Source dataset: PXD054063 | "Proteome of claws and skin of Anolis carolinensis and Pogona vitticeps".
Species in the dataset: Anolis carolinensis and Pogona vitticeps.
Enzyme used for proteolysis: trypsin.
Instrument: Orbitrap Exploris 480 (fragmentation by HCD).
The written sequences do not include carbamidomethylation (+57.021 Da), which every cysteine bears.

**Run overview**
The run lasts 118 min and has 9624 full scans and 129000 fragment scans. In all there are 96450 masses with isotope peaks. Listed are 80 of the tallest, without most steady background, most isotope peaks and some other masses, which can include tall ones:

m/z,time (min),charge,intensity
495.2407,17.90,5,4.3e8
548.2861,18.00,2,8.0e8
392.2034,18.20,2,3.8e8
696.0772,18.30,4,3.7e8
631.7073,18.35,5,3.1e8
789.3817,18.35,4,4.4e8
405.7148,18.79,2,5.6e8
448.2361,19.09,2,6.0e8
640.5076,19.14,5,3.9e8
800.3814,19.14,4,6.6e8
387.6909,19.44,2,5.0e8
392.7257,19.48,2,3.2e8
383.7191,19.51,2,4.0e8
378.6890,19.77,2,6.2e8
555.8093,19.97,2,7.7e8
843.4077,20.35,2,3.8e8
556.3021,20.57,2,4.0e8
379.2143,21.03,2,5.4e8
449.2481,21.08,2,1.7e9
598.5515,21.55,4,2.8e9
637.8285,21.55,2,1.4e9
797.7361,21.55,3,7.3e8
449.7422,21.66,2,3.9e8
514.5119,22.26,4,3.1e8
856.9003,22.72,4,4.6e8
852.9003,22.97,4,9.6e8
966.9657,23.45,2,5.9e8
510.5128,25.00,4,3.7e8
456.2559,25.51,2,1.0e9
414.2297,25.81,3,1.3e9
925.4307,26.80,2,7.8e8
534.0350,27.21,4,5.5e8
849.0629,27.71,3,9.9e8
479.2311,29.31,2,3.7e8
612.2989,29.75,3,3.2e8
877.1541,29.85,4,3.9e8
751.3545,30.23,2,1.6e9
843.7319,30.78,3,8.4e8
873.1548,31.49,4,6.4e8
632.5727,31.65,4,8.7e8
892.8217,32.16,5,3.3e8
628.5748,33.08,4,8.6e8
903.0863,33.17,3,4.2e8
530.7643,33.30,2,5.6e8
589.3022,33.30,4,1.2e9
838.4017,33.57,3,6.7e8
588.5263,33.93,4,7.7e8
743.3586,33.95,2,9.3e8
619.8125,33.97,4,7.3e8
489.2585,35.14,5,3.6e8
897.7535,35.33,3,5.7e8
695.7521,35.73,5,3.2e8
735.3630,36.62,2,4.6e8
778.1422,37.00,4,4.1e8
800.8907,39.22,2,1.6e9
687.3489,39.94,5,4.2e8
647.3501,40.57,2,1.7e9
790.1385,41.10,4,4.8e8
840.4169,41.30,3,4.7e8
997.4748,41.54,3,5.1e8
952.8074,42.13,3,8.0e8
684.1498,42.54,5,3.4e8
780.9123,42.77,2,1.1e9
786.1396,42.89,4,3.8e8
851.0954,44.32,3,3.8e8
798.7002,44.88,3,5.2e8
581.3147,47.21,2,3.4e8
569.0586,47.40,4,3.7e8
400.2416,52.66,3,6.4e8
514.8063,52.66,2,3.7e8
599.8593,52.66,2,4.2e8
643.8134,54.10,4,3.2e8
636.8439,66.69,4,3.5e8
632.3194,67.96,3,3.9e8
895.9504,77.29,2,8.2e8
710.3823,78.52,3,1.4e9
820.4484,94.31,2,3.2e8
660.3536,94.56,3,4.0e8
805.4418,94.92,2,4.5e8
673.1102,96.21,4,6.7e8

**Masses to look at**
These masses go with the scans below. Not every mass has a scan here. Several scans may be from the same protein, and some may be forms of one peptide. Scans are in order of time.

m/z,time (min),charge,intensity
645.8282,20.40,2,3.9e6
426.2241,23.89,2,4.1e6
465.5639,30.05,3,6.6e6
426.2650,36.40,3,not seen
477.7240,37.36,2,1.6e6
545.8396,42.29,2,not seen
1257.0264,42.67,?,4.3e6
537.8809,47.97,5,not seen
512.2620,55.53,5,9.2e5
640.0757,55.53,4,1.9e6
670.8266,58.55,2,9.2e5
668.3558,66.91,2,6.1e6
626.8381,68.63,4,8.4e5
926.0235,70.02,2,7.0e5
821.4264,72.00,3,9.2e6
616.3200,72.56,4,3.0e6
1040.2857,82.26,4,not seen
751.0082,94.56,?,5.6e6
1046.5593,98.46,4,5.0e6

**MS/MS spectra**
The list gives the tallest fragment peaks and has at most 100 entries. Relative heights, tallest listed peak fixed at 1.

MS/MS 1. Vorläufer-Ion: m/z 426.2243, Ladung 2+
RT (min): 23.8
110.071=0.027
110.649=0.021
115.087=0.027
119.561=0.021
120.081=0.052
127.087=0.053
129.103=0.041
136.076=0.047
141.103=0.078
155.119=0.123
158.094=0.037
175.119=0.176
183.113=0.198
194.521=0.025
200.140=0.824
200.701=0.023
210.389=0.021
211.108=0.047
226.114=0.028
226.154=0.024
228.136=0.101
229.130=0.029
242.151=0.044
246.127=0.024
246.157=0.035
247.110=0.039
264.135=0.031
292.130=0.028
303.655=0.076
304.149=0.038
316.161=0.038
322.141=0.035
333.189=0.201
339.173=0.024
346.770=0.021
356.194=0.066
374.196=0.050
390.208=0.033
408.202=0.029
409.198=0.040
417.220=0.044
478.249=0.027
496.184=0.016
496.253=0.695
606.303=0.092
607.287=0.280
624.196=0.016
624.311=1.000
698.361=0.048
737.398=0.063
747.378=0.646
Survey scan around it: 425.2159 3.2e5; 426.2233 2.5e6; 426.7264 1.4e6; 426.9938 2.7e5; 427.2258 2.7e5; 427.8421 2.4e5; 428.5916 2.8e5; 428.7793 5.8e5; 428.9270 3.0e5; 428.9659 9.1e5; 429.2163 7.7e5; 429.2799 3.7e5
Best candidate: NLQYSAR
Confidence: 99%
Protein: Titin (TTN, A0ABM5EUM0)
Matched peaks:
136.076: Y immonium
158.094: y1-NH3
175.119: y1
200.140: a2
211.108: b2-NH3
228.136: b2
229.130: y2-NH3
242.151: int(LQ)
246.157: y2
264.135: int(QY-CO)
292.130: int(QY)
303.655: y5-H2O²⁺
304.149: y5-NH3²⁺
316.161: y3-NH3
322.141: int(YSA)
333.189: y3
356.194: b3
417.220: parent-H2O²⁺
496.253: y4
606.303: y5-H2O
607.287: y5-NH3
624.311: y5
737.398: y6

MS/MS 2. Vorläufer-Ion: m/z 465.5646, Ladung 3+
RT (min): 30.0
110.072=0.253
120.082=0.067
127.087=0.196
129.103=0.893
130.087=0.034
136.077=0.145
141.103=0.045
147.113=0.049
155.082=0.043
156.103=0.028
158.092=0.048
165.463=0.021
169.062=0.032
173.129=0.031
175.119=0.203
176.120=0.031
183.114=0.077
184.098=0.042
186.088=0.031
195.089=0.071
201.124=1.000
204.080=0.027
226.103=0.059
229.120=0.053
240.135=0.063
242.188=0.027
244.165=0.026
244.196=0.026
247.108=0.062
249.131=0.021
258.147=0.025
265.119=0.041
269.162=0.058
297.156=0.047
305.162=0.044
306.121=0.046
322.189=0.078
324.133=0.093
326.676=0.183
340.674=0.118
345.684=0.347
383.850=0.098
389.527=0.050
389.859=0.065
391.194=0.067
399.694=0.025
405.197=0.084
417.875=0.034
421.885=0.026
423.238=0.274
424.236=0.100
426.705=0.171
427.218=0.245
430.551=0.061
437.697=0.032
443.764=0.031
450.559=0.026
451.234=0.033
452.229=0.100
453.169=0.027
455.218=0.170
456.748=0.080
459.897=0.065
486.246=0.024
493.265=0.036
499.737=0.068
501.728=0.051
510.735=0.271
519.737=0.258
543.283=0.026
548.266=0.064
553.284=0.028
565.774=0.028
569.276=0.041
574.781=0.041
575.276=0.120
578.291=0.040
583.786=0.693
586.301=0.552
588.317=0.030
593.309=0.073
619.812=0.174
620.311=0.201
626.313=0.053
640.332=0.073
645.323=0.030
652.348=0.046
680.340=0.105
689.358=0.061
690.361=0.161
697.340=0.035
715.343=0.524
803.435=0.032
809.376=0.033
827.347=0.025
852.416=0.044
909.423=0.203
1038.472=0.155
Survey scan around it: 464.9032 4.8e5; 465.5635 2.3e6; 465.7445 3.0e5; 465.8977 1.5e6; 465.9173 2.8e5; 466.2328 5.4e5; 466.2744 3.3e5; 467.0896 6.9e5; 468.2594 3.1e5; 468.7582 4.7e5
Best candidate: DLKEGHEYTFR
Confidence: 99%
Protein: Titin (TTN, A0ABM5EUM0)
Matched peaks:
110.072: H immonium
120.082: F immonium
136.077: Y immonium
158.092: y1-NH3
175.119: y1
195.089: int(GH)
201.124: a2
229.120: b2
240.135: int(KE-H2O)
242.188: int(LK)
247.108: int(YT-H2O)
258.147: int(KE)
265.119: int(YT)
305.162: y2-NH3
306.121: int(EGH-H2O)
322.189: y2
324.133: int(EGH)
340.674: b6²⁺
389.527: y9³⁺
389.859: y9³⁺ 13C
405.197: b7²⁺
423.238: y3
426.705: y6²⁺
452.229: int(KEGH)
455.218: y7²⁺
510.735: y8-H2O²⁺
519.737: y8²⁺
543.283: b5
569.276: y4-NH3
574.781: y9-H2O²⁺
575.276: y9-NH3²⁺
583.786: y9²⁺
586.301: y4
640.332: y10²⁺
652.348: a6
680.340: b6
697.340: y5-H2O
715.343: y5
809.376: b7
852.416: y6
909.423: y7
1038.472: y8

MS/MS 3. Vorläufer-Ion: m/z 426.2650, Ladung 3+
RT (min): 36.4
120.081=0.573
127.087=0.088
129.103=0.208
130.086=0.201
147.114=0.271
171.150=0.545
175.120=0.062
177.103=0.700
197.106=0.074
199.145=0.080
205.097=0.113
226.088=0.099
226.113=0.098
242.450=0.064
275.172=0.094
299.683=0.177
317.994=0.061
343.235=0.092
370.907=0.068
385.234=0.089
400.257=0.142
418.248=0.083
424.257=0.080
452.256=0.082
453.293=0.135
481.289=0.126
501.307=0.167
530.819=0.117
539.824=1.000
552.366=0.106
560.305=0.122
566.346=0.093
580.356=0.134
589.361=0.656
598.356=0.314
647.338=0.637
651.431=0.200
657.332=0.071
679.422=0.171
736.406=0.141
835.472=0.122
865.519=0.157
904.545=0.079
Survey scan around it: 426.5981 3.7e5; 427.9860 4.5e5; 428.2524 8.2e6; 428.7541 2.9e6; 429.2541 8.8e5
Best candidate: VVGRPGIPTGPVK
Confidence: 99%
Protein: Titin (TTN, A0ABM5EUM0)
Matched peaks:
129.103: y1-H2O
130.086: y1-NH3
147.114: y1
171.150: a2
199.145: b2
299.683: y6²⁺
343.235: y3
400.257: y4
424.257: y9-H2O²⁺
452.256: int(PTGPV)
501.307: y5
530.819: y11-H2O²⁺
539.824: y11²⁺
566.346: b6
580.356: y6-H2O
589.361: y12²⁺
598.356: y6
651.431: a7
679.422: b7
865.519: y9

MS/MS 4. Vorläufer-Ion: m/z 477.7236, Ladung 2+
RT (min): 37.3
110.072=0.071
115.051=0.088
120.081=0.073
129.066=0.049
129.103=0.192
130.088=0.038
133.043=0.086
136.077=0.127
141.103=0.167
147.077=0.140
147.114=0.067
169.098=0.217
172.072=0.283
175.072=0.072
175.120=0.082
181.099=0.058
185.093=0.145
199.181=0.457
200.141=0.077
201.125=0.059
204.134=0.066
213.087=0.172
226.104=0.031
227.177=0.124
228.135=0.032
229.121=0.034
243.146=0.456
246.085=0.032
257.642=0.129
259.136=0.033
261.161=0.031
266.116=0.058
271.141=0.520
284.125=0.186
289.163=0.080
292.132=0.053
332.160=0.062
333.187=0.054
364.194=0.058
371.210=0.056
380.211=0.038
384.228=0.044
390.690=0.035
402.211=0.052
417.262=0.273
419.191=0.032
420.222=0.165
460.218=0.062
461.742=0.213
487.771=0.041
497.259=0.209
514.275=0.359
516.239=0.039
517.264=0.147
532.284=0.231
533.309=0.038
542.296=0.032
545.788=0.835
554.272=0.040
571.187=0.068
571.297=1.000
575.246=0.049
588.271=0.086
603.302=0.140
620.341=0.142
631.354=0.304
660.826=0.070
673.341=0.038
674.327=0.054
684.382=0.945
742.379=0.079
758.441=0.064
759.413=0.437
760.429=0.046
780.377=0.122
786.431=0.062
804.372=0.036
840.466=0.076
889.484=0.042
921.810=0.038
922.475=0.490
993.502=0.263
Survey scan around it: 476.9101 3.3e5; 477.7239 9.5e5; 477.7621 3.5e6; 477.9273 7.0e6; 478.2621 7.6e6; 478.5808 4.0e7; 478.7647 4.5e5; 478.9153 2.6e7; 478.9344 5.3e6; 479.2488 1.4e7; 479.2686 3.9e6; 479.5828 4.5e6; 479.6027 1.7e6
Best candidate: SSCSLSWK
Confidence: 90%
Protein: Titin (TTN, A0ABM5EUM0)
Matched peaks:
129.103: y1-H2O
130.088: y1-NH3
133.043: C(cam) immonium
147.077: a2
147.114: y1
175.072: b2
333.187: y2
390.690: y6²⁺
402.211: y3-H2O
420.222: y3
533.309: y4
620.341: y5
780.377: y6
Looks chimeric with: ILDPAYQVDKGGR (3+), giving y1 175.120, b2 227.177, y3 289.163, y5 532.284, y6 631.354, y7 759.413, y8 922.475

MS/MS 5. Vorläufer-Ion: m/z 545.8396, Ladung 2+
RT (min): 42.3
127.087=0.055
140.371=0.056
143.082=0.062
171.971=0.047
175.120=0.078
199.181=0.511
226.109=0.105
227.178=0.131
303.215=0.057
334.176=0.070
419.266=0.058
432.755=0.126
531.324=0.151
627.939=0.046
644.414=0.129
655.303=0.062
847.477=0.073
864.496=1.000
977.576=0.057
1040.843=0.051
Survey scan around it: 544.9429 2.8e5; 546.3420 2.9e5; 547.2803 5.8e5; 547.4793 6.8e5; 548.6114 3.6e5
Best candidate: LIGYIVEKR
Confidence: 50%
Lower-ranked matches: IIGYIVEKR 50%
Protein: Titin (TTN, A0ABM5EUM0)
Matched peaks, taking the likeliest candidate:
175.120: y1
199.181: a2
227.178: b2
303.215: y2
334.176: int(IGY)
432.755: y7²⁺
531.324: y4
644.414: y5
847.477: y7-NH3
864.496: y7
977.576: y8

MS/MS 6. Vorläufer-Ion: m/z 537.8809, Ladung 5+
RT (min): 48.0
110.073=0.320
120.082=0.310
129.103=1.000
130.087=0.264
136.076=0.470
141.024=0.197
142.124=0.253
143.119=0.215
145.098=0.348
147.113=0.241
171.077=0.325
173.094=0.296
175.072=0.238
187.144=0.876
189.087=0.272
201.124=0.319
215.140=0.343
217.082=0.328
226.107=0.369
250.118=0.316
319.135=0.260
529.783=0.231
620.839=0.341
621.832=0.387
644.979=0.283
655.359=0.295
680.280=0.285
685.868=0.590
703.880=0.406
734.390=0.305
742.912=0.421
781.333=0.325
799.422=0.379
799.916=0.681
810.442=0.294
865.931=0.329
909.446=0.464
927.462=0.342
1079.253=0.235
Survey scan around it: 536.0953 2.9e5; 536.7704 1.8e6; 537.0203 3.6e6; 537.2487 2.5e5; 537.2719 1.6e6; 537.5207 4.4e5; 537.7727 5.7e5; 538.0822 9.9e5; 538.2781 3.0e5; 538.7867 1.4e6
Best candidate: KDSGEYTITAVNPFGTKQEHVHVK
Confidence: 90%
Protein: Titin (TTN, A0ABM5EUM0)
Matched peaks:
110.073: H immonium
120.082: F immonium
129.103: y1-H2O
130.087: y1-NH3
136.076: Y immonium
147.113: y1
655.359: y11²⁺
680.280: b6
703.880: y12²⁺
781.333: b7
810.442: y14²⁺

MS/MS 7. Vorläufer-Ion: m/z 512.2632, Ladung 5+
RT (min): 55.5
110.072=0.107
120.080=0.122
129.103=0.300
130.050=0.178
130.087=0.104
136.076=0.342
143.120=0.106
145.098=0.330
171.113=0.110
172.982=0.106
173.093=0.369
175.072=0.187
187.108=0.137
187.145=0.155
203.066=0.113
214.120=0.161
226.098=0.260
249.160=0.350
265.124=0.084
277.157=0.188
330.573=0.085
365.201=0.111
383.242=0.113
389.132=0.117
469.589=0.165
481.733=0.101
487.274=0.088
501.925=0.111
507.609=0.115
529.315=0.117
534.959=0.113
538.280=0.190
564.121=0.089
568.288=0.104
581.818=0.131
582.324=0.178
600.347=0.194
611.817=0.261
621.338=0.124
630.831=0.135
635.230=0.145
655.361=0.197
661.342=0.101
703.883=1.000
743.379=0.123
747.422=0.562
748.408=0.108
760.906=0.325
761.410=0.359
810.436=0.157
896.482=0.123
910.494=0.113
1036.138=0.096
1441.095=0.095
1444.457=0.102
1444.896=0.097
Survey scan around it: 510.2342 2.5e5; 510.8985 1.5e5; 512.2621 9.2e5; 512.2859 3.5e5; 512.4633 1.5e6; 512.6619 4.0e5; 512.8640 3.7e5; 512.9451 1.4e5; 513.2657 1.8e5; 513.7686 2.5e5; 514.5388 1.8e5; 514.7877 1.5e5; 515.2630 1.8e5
Against scan 6, this peptide measures about 128.09 Da lighter. Recurring here: that scan's y11²⁺, y12²⁺ and y14²⁺.
Best candidate: DSGEYTITAVNPFGTKQEHVHVK
Confidence: 90%
Protein: Titin (TTN, A0ABM5EUM0)
Matched peaks:
110.072: H immonium
120.080: F immonium
129.103: y1-H2O
130.087: y1-NH3
136.076: Y immonium
175.072: a2
203.066: b2
383.242: y3
389.132: b4
469.589: y12³⁺
507.609: y13³⁺
581.818: y10²⁺
582.324: y10²⁺ 13C
635.230: b6-H2O
655.361: y11²⁺
703.883: y12²⁺
748.408: y6
760.906: y13²⁺
761.410: y13²⁺ 13C
810.436: y14²⁺
896.482: y16²⁺

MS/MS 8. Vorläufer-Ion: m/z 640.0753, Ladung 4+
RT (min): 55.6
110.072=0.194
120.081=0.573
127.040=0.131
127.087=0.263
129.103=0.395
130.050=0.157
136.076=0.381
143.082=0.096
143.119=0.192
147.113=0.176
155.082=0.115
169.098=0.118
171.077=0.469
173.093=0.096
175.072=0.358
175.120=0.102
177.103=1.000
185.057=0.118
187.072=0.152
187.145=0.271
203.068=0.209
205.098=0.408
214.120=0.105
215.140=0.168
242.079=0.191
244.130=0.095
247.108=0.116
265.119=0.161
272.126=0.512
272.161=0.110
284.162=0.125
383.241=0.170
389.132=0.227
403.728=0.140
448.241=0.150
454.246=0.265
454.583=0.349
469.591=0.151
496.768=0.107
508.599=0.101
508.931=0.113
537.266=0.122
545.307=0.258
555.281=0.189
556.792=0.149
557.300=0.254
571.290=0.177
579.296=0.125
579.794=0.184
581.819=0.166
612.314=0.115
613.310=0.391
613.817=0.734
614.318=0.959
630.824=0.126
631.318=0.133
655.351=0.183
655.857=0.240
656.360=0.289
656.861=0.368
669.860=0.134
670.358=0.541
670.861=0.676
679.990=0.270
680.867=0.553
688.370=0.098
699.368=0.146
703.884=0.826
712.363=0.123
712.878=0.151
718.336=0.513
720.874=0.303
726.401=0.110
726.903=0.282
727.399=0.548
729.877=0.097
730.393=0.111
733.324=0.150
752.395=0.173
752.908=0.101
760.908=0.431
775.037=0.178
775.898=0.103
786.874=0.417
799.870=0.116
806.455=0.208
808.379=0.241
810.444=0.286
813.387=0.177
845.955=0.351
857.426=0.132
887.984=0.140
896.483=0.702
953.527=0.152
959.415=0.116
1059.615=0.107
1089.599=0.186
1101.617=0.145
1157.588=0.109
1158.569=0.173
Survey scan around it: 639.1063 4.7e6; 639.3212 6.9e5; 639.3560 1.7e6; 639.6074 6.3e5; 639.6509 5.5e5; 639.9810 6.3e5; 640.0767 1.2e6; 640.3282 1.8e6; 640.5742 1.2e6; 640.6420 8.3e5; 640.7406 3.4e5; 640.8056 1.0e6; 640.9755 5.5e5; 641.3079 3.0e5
The same neutral mass as scan 7, at another charge and at about the same time. Recurring here: scan 7's y3, y10²⁺, y11²⁺, y12²⁺, y12³⁺, y13²⁺, y14²⁺ and y16²⁺.
Best candidate: DSGEYTITAVNPFGTKQEHVHVK
Confidence: 99%
Protein: Titin (TTN, A0ABM5EUM0)
Matched peaks:
110.072: H immonium
120.081: F immonium
129.103: y1-H2O
136.076: Y immonium
147.113: y1
175.072: a2
185.057: b2-H2O
203.068: b2
242.079: b3-H2O
272.161: int(TAV)
383.241: y3
389.132: b4
469.591: y12³⁺
581.819: y10²⁺
655.351: y11²⁺
655.857: y11²⁺ 13C
656.360: y11²⁺ 13C2
656.861: y11²⁺ 13C3
703.884: y12²⁺
730.393: y6-H2O
752.395: y13-NH3²⁺
760.908: y13²⁺
810.444: y14²⁺
845.955: y15²⁺
896.483: y16²⁺

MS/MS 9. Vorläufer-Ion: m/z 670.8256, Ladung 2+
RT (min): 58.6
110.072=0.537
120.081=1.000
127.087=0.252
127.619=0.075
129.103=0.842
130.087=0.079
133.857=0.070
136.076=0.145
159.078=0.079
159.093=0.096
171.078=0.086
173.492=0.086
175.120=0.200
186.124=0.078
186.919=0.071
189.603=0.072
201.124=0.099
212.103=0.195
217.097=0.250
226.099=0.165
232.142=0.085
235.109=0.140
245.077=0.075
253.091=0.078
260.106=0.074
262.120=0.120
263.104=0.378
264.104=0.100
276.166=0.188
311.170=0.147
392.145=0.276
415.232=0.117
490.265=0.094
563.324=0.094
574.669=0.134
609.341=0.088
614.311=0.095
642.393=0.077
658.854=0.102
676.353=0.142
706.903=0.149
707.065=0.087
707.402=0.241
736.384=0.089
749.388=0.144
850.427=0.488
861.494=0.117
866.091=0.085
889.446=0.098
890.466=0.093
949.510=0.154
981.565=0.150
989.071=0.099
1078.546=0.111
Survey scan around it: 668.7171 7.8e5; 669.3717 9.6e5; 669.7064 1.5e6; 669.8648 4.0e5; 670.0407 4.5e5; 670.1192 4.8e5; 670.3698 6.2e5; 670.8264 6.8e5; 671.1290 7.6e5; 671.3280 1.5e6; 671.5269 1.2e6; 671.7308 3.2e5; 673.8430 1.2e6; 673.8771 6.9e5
Best candidate: FDEVTADAMTLK
Confidence: 90%
Protein: Titin (TTN, A0ABM5EUM0)
Matched peaks:
120.081: F immonium
129.103: y1-H2O
130.087: y1-NH3
235.109: a2
263.104: b2
392.145: b3
563.324: y5
749.388: y7
850.427: y8
949.510: y9
1078.546: y10

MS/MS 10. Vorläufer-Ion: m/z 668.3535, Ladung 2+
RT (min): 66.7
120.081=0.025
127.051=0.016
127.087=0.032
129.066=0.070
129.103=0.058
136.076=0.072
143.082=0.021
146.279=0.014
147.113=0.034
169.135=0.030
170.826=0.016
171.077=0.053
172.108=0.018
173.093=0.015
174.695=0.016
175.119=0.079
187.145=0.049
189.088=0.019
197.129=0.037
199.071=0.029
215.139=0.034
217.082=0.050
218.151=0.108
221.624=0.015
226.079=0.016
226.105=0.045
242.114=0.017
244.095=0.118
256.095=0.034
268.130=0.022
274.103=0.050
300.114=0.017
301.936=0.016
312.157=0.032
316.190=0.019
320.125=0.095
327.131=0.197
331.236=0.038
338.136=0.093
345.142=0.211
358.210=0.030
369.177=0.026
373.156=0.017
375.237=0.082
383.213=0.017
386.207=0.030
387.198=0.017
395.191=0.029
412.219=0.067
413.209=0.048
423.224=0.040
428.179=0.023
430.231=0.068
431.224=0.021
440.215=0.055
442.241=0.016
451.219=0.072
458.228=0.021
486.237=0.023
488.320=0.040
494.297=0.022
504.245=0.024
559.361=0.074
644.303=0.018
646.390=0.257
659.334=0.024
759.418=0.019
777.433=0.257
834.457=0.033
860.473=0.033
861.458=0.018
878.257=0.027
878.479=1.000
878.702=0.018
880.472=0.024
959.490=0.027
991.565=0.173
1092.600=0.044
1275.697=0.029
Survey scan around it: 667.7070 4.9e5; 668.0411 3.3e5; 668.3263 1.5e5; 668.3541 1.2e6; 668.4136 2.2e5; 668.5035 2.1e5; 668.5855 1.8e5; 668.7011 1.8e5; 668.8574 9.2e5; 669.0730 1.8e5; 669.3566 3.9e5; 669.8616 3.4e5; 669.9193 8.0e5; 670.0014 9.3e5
Best candidate: AGDTITMSAISIR
Confidence: 99%
Protein: Titin (TTN, A0ABM5EUM0)
Matched peaks:
129.066: b2
175.119: y1
187.145: int(TI-CO)
189.088: int(DT-CO)
197.129: int(TI-H2O)
199.071: int(DT-H2O)
215.139: int(TI)
217.082: int(DT)
226.079: b3-H2O
244.095: b3
256.095: int(GDT-H2O)
274.103: int(GDT)
316.190: int(TIT)
327.131: b4-H2O
345.142: b4
358.210: y3-NH3
375.237: y3
430.231: a5
431.224: y8-NH3²⁺
440.215: b5-H2O
458.228: b5
488.320: y4
559.361: y5
646.390: y6
759.418: y7-H2O
777.433: y7
860.473: y8-H2O
861.458: y8-NH3
878.479: y8
991.565: y9
1092.600: y10

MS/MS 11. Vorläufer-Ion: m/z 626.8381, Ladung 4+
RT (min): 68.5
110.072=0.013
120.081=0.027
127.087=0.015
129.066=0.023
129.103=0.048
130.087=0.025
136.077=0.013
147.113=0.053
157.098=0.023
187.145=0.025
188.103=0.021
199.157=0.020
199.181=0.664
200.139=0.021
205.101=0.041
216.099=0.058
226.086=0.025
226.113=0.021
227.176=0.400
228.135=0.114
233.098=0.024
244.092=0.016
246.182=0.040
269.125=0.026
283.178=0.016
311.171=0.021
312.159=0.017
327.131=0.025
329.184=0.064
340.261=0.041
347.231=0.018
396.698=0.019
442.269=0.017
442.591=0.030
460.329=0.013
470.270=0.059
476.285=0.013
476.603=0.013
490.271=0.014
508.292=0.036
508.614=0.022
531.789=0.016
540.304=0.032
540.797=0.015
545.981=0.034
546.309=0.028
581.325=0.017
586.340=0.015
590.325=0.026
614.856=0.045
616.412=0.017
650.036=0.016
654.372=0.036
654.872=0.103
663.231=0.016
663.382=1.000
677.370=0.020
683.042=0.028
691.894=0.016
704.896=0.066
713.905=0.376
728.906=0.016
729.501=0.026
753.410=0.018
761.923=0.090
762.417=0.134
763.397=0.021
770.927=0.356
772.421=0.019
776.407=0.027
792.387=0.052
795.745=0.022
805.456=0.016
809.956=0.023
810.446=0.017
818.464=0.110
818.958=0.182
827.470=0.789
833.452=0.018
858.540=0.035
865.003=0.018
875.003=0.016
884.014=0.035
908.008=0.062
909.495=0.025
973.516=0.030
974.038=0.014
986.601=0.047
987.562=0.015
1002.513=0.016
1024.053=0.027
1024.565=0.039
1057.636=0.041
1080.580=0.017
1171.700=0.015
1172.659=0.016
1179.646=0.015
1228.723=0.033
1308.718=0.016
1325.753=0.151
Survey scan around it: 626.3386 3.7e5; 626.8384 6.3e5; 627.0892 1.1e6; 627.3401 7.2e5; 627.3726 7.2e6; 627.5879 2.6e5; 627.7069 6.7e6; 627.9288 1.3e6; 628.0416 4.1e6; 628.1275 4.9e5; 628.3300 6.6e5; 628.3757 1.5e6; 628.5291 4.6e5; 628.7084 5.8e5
Best candidate: AGDTITMSAISIRGKPLPTSSWSK
Confidence: 90%
Protein: Titin (TTN, A0ABM5EUM0)
Matched peaks:
129.066: b2
129.103: y1-H2O
130.087: y1-NH3
147.113: y1
216.099: a3
226.086: b3-H2O
244.092: b3
283.178: int(GKP)
327.131: b4-H2O
396.698: y7²⁺
663.382: y12-H2O²⁺
683.042: y19³⁺
728.906: y13²⁺
772.421: y14²⁺
792.387: y7
908.008: y17²⁺
973.516: y18²⁺
1002.513: y9
1024.053: y19²⁺
1080.580: y20²⁺
1179.646: y22-H2O²⁺
1325.753: y12-H2O
Looks chimeric with: LILNTPGNAQELRITVK (3+), giving b2 227.176, y2 246.182, b3 340.261, y5 616.412, y6 729.501, y7 858.540, y8 986.601, y9 1057.636

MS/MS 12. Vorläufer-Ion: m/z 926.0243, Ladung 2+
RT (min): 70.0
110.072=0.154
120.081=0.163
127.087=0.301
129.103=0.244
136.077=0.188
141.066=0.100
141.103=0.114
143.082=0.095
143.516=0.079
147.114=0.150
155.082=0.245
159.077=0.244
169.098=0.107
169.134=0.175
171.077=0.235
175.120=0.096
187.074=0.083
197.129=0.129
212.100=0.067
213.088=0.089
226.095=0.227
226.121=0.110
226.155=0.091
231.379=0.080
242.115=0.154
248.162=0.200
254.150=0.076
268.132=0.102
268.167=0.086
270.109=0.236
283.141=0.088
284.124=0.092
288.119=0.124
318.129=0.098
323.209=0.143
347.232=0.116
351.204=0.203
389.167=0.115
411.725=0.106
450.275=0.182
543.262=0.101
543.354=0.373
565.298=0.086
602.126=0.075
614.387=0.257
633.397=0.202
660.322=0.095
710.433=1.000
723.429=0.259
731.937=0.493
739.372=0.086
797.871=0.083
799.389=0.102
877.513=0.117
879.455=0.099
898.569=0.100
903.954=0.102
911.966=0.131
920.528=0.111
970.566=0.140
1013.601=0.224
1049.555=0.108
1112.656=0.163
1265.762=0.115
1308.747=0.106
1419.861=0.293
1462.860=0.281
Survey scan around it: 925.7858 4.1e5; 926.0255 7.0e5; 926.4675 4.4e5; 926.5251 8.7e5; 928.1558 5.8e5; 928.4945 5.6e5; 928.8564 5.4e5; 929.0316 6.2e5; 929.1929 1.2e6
Best candidate: ASETPGPVVDLK[+43.0058]APVVTK
Confidence: 90%
Protein: Titin (TTN, A0ABM5EUM0)
Matched peaks:
129.103: y1-H2O
141.066: b2-H2O
147.114: y1
159.077: b2
248.162: y2
254.150: int(GPV)
268.167: int(APV)
270.109: b3-H2O
288.119: b3
318.129: int(SET)
347.232: y3
351.204: int(PGPV)
389.167: b4
450.275: int(PGPVV)
543.354: y5
565.298: int(PGPVVD)
614.387: y6
723.429: y14-NH3²⁺
731.937: y14²⁺
739.372: b8
898.569: y8
1013.601: y9
1112.656: y10
1462.860: y14

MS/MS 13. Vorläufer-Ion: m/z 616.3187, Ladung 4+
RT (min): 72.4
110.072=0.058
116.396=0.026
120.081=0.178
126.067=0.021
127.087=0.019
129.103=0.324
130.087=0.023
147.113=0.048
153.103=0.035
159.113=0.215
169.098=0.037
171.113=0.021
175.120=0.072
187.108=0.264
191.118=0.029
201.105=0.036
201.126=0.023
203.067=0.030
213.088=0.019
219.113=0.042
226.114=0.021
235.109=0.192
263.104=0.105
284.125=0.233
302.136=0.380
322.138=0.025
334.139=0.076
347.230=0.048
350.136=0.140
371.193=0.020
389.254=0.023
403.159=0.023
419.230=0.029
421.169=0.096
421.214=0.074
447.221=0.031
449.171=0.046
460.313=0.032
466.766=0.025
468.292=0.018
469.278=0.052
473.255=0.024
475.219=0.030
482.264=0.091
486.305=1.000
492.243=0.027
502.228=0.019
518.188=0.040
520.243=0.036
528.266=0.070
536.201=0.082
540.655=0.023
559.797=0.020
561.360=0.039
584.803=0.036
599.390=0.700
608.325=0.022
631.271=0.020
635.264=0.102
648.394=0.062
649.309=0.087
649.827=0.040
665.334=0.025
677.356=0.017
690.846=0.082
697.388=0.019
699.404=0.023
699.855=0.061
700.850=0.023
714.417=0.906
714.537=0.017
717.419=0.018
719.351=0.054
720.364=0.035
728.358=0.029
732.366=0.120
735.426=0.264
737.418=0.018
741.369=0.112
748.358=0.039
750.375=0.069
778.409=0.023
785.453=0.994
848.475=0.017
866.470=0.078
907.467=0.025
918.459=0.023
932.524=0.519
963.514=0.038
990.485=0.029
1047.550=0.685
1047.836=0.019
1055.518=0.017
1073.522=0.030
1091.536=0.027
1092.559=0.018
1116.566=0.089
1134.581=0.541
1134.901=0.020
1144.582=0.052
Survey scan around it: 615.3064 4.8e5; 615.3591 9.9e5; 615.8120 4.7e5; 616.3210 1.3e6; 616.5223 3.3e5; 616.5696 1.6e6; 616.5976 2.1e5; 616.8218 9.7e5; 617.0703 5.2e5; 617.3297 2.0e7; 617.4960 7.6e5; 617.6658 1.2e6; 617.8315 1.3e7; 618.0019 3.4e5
Best candidate: DFKPSETIHIETTPMSSTLSIK
Confidence: 99%
Protein: Titin (TTN, A0ABM5EUM0)
Matched peaks:
110.072: H immonium
120.081: F immonium
129.103: y1-H2O
130.087: y1-NH3
147.113: y1
235.109: a2
263.104: b2
347.230: y3
460.313: y4
473.255: y9-H2O²⁺
482.264: y9²⁺
528.266: b9²⁺
561.360: y5
584.803: b10²⁺
648.394: y6
690.846: b12-H2O²⁺
699.855: b12²⁺
717.419: y7-H2O
735.426: y7
741.369: b13-H2O²⁺
750.375: b13²⁺
866.470: y8
918.459: b8
963.514: y9
1047.550: y10-NH3
1055.518: b9

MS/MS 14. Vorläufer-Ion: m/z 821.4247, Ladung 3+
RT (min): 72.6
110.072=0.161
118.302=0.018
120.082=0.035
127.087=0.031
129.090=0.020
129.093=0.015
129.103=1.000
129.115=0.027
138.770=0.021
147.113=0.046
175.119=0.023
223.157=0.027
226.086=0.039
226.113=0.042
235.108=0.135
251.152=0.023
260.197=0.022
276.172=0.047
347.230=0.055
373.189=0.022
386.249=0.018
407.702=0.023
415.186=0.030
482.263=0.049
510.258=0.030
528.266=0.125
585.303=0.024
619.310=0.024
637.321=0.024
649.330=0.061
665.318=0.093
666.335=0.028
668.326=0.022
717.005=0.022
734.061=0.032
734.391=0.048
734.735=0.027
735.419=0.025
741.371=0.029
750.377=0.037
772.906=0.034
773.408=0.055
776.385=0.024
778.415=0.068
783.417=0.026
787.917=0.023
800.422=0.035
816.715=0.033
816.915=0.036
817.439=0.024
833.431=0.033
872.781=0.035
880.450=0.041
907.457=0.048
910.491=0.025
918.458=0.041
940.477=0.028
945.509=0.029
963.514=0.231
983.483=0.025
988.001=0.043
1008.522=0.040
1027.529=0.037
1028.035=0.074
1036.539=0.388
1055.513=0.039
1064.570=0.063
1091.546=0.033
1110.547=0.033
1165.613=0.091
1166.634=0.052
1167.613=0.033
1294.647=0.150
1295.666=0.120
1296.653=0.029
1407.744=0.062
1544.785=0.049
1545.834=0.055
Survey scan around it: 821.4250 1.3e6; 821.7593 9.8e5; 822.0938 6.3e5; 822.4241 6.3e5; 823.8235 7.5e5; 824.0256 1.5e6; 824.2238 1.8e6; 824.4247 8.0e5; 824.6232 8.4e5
The same neutral mass as scan 13, at another charge and at about the same time. Shared peaks include that scan's b9, b9²⁺, b13²⁺, y1, y3, y7, y9 and y9²⁺.
Best candidate: DFKPSETIHIETTPMSSTLSIK
Confidence: 99%
Protein: Titin (TTN, A0ABM5EUM0)
Matched peaks:
110.072: H immonium
120.082: F immonium
129.103: y1-H2O
147.113: y1
223.157: int(IH-CO)
235.108: a2
251.152: int(IH)
260.197: y2
276.172: int(FK)
347.230: y3
373.189: b3-H2O
415.186: int(PSET)
482.263: y9²⁺
528.266: b9²⁺
649.330: b11²⁺
734.061: y20³⁺
734.391: y20³⁺ 13C
735.419: y7
741.371: b13-H2O²⁺
750.377: b13²⁺
772.906: y14²⁺
773.408: y14²⁺ 13C
918.458: b8
945.509: y9-H2O
963.514: y9
988.001: y18²⁺
1027.529: y19-H2O²⁺
1028.035: y19-NH3²⁺
1036.539: y19²⁺
1055.513: b9
1064.570: y10
1165.613: y11
1294.647: y12
1407.744: y13
1544.785: y14

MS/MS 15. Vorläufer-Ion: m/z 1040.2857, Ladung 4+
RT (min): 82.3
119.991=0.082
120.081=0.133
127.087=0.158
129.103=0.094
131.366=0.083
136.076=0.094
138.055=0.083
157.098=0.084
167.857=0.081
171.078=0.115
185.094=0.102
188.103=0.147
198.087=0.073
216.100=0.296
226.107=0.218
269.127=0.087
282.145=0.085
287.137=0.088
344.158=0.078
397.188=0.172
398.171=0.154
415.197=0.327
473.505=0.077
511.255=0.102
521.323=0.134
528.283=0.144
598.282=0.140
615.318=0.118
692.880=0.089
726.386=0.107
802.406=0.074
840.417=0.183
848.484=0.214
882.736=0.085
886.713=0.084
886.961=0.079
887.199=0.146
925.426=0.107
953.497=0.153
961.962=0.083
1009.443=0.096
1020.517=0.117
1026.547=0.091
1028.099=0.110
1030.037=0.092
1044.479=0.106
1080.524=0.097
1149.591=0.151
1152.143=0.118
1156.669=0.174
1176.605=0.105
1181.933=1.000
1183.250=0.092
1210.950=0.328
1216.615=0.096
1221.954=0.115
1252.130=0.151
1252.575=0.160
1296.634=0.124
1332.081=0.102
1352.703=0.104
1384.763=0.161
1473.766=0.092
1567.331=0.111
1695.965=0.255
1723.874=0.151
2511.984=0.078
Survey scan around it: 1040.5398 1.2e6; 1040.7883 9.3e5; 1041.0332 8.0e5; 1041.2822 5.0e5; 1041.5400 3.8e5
Best candidate: NTAGAISPPSESTGAIICKDEYEAPTIDLDPAVKEGLTVK
Confidence: 90%
Protein: Titin (TTN, A0ABM5EUM0)
Matched peaks:
129.103: y1-H2O
136.076: Y immonium
157.098: int(SP-CO)
185.094: int(SP)
188.103: a2
198.087: b2-H2O
216.100: b2
269.127: b3-H2O
282.145: int(SPP)
287.137: b3
344.158: b4
397.188: b5-H2O
398.171: b5-NH3
415.197: b5
511.255: b6-NH3
521.323: y10²⁺
528.283: b6
598.282: b7-NH3
615.318: b7
692.880: y13²⁺
848.484: y16²⁺
1149.591: y32³⁺
1156.669: y11
1181.933: y33³⁺
1210.950: y34³⁺
1252.575: b14-H2O
1352.703: y24²⁺
1384.763: y13
1567.331: y29²⁺
1695.965: y16
1723.874: y32²⁺

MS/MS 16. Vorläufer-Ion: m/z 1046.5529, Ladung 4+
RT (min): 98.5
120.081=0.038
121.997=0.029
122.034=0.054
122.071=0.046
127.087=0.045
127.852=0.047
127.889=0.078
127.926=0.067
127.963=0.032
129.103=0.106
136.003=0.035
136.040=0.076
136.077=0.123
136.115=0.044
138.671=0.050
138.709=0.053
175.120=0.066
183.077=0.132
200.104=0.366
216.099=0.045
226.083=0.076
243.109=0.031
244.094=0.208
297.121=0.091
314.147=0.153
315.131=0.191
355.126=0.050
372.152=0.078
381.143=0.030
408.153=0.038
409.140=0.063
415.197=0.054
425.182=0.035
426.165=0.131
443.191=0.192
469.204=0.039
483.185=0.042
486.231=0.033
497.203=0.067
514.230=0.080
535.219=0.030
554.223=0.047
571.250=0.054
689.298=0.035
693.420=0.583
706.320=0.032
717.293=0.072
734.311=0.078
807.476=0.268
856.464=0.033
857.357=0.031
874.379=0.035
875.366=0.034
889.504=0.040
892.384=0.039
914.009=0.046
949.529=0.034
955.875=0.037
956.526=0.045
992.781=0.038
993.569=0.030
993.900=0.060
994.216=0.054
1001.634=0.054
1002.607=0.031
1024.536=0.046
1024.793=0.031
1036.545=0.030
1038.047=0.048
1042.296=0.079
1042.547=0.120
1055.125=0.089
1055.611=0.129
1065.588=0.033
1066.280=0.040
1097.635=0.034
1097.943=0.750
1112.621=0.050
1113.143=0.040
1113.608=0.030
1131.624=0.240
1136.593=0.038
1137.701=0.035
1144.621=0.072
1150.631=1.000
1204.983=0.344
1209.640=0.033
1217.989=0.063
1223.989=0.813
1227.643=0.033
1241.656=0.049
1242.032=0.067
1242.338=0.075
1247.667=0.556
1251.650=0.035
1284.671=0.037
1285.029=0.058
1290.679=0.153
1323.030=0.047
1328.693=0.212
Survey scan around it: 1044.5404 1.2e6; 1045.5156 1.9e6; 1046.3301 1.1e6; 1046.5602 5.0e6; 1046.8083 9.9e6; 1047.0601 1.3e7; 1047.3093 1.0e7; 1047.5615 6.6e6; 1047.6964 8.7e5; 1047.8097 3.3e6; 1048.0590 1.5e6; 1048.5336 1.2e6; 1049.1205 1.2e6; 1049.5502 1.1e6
Best candidate: AQNEAGYGTPSEITVVARDDIVAPDLDLRDLPGLVYLAR
Confidence: 90%
Protein: Titin (TTN, A0ABM5EUM0)
Matched peaks:
136.077: Y immonium
175.120: y1
183.077: b2-NH3
200.104: b2
216.099: int(NE-CO)
226.083: int(NE-H2O)
243.109: int(QN)
244.094: int(NE)
297.121: b3-NH3
314.147: b3
315.131: int(NEA)
372.152: int(QNE)
415.197: a4
425.182: b4-H2O
426.165: b4-NH3
443.191: b4
486.231: a5
497.203: b5-NH3
514.230: b5
554.223: b6-NH3
571.250: b6
693.420: y12²⁺
706.320: a7
717.293: b7-NH3
734.311: b7
807.476: y14²⁺
856.464: y15-NH3²⁺
874.379: b9-H2O
875.366: b9-NH3
892.384: b9
955.875: y26³⁺
993.569: y27³⁺
993.900: y27³⁺ 13C
1001.634: y9
1042.296: parent-NH3⁴⁺
1042.547: parent-NH3⁴⁺ 13C
1055.125: y19²⁺
1065.588: y29³⁺
1097.943: y30³⁺
1112.621: y20²⁺
1131.624: y31³⁺
1150.631: y32³⁺
1204.983: y33³⁺
1223.989: y34³⁺
1247.667: y35³⁺
1290.679: y36³⁺
1328.693: y37³⁺

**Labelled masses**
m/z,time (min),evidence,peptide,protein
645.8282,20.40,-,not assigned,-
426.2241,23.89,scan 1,NLQYSAR,TTN
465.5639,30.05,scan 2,DLKEGHEYTFR,TTN
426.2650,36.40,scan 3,VVGRPGIPTGPVK,TTN
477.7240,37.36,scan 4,SSCSLSWK,TTN
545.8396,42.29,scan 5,LIGYIVEKR (I or L uncertain),TTN
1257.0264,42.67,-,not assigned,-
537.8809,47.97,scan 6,KDSGEYTITAVNPFGTKQEHVHVK,TTN
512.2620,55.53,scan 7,DSGEYTITAVNPFGTKQEHVHVK,TTN
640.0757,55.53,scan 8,DSGEYTITAVNPFGTKQEHVHVK,TTN
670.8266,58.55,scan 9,FDEVTADAMTLK,TTN
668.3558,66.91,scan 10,AGDTITMSAISIR,TTN
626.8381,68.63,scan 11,AGDTITMSAISIRGKPLPTSSWSK,TTN
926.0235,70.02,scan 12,ASETPGPVVDLK[+43.0058]APVVTK,TTN
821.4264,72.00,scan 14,DFKPSETIHIETTPMSSTLSIK,TTN
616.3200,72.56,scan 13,DFKPSETIHIETTPMSSTLSIK,TTN
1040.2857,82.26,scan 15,NTAGAISPPSESTGAIICKDEYEAPTIDLDPAVKEGLTVK,TTN
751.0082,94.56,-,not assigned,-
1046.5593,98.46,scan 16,AQNEAGYGTPSEITVVARDDIVAPDLDLRDLPGLVYLAR,TTN

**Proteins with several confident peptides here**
- Scans 1, 2, 3, 4, 5, 6, 7, 8, 9, 10, 11, 12, 13, 14, 15 and 16: 14 peptides of Titin (TTN, A0ABM5EUM0). These scans cover residues 21953-21978, 22010-22027, 22030-22068, 22146-22170, 22379-22387, 22426-22489, 22493-22514 and 22519-22542 of its 35318 residues.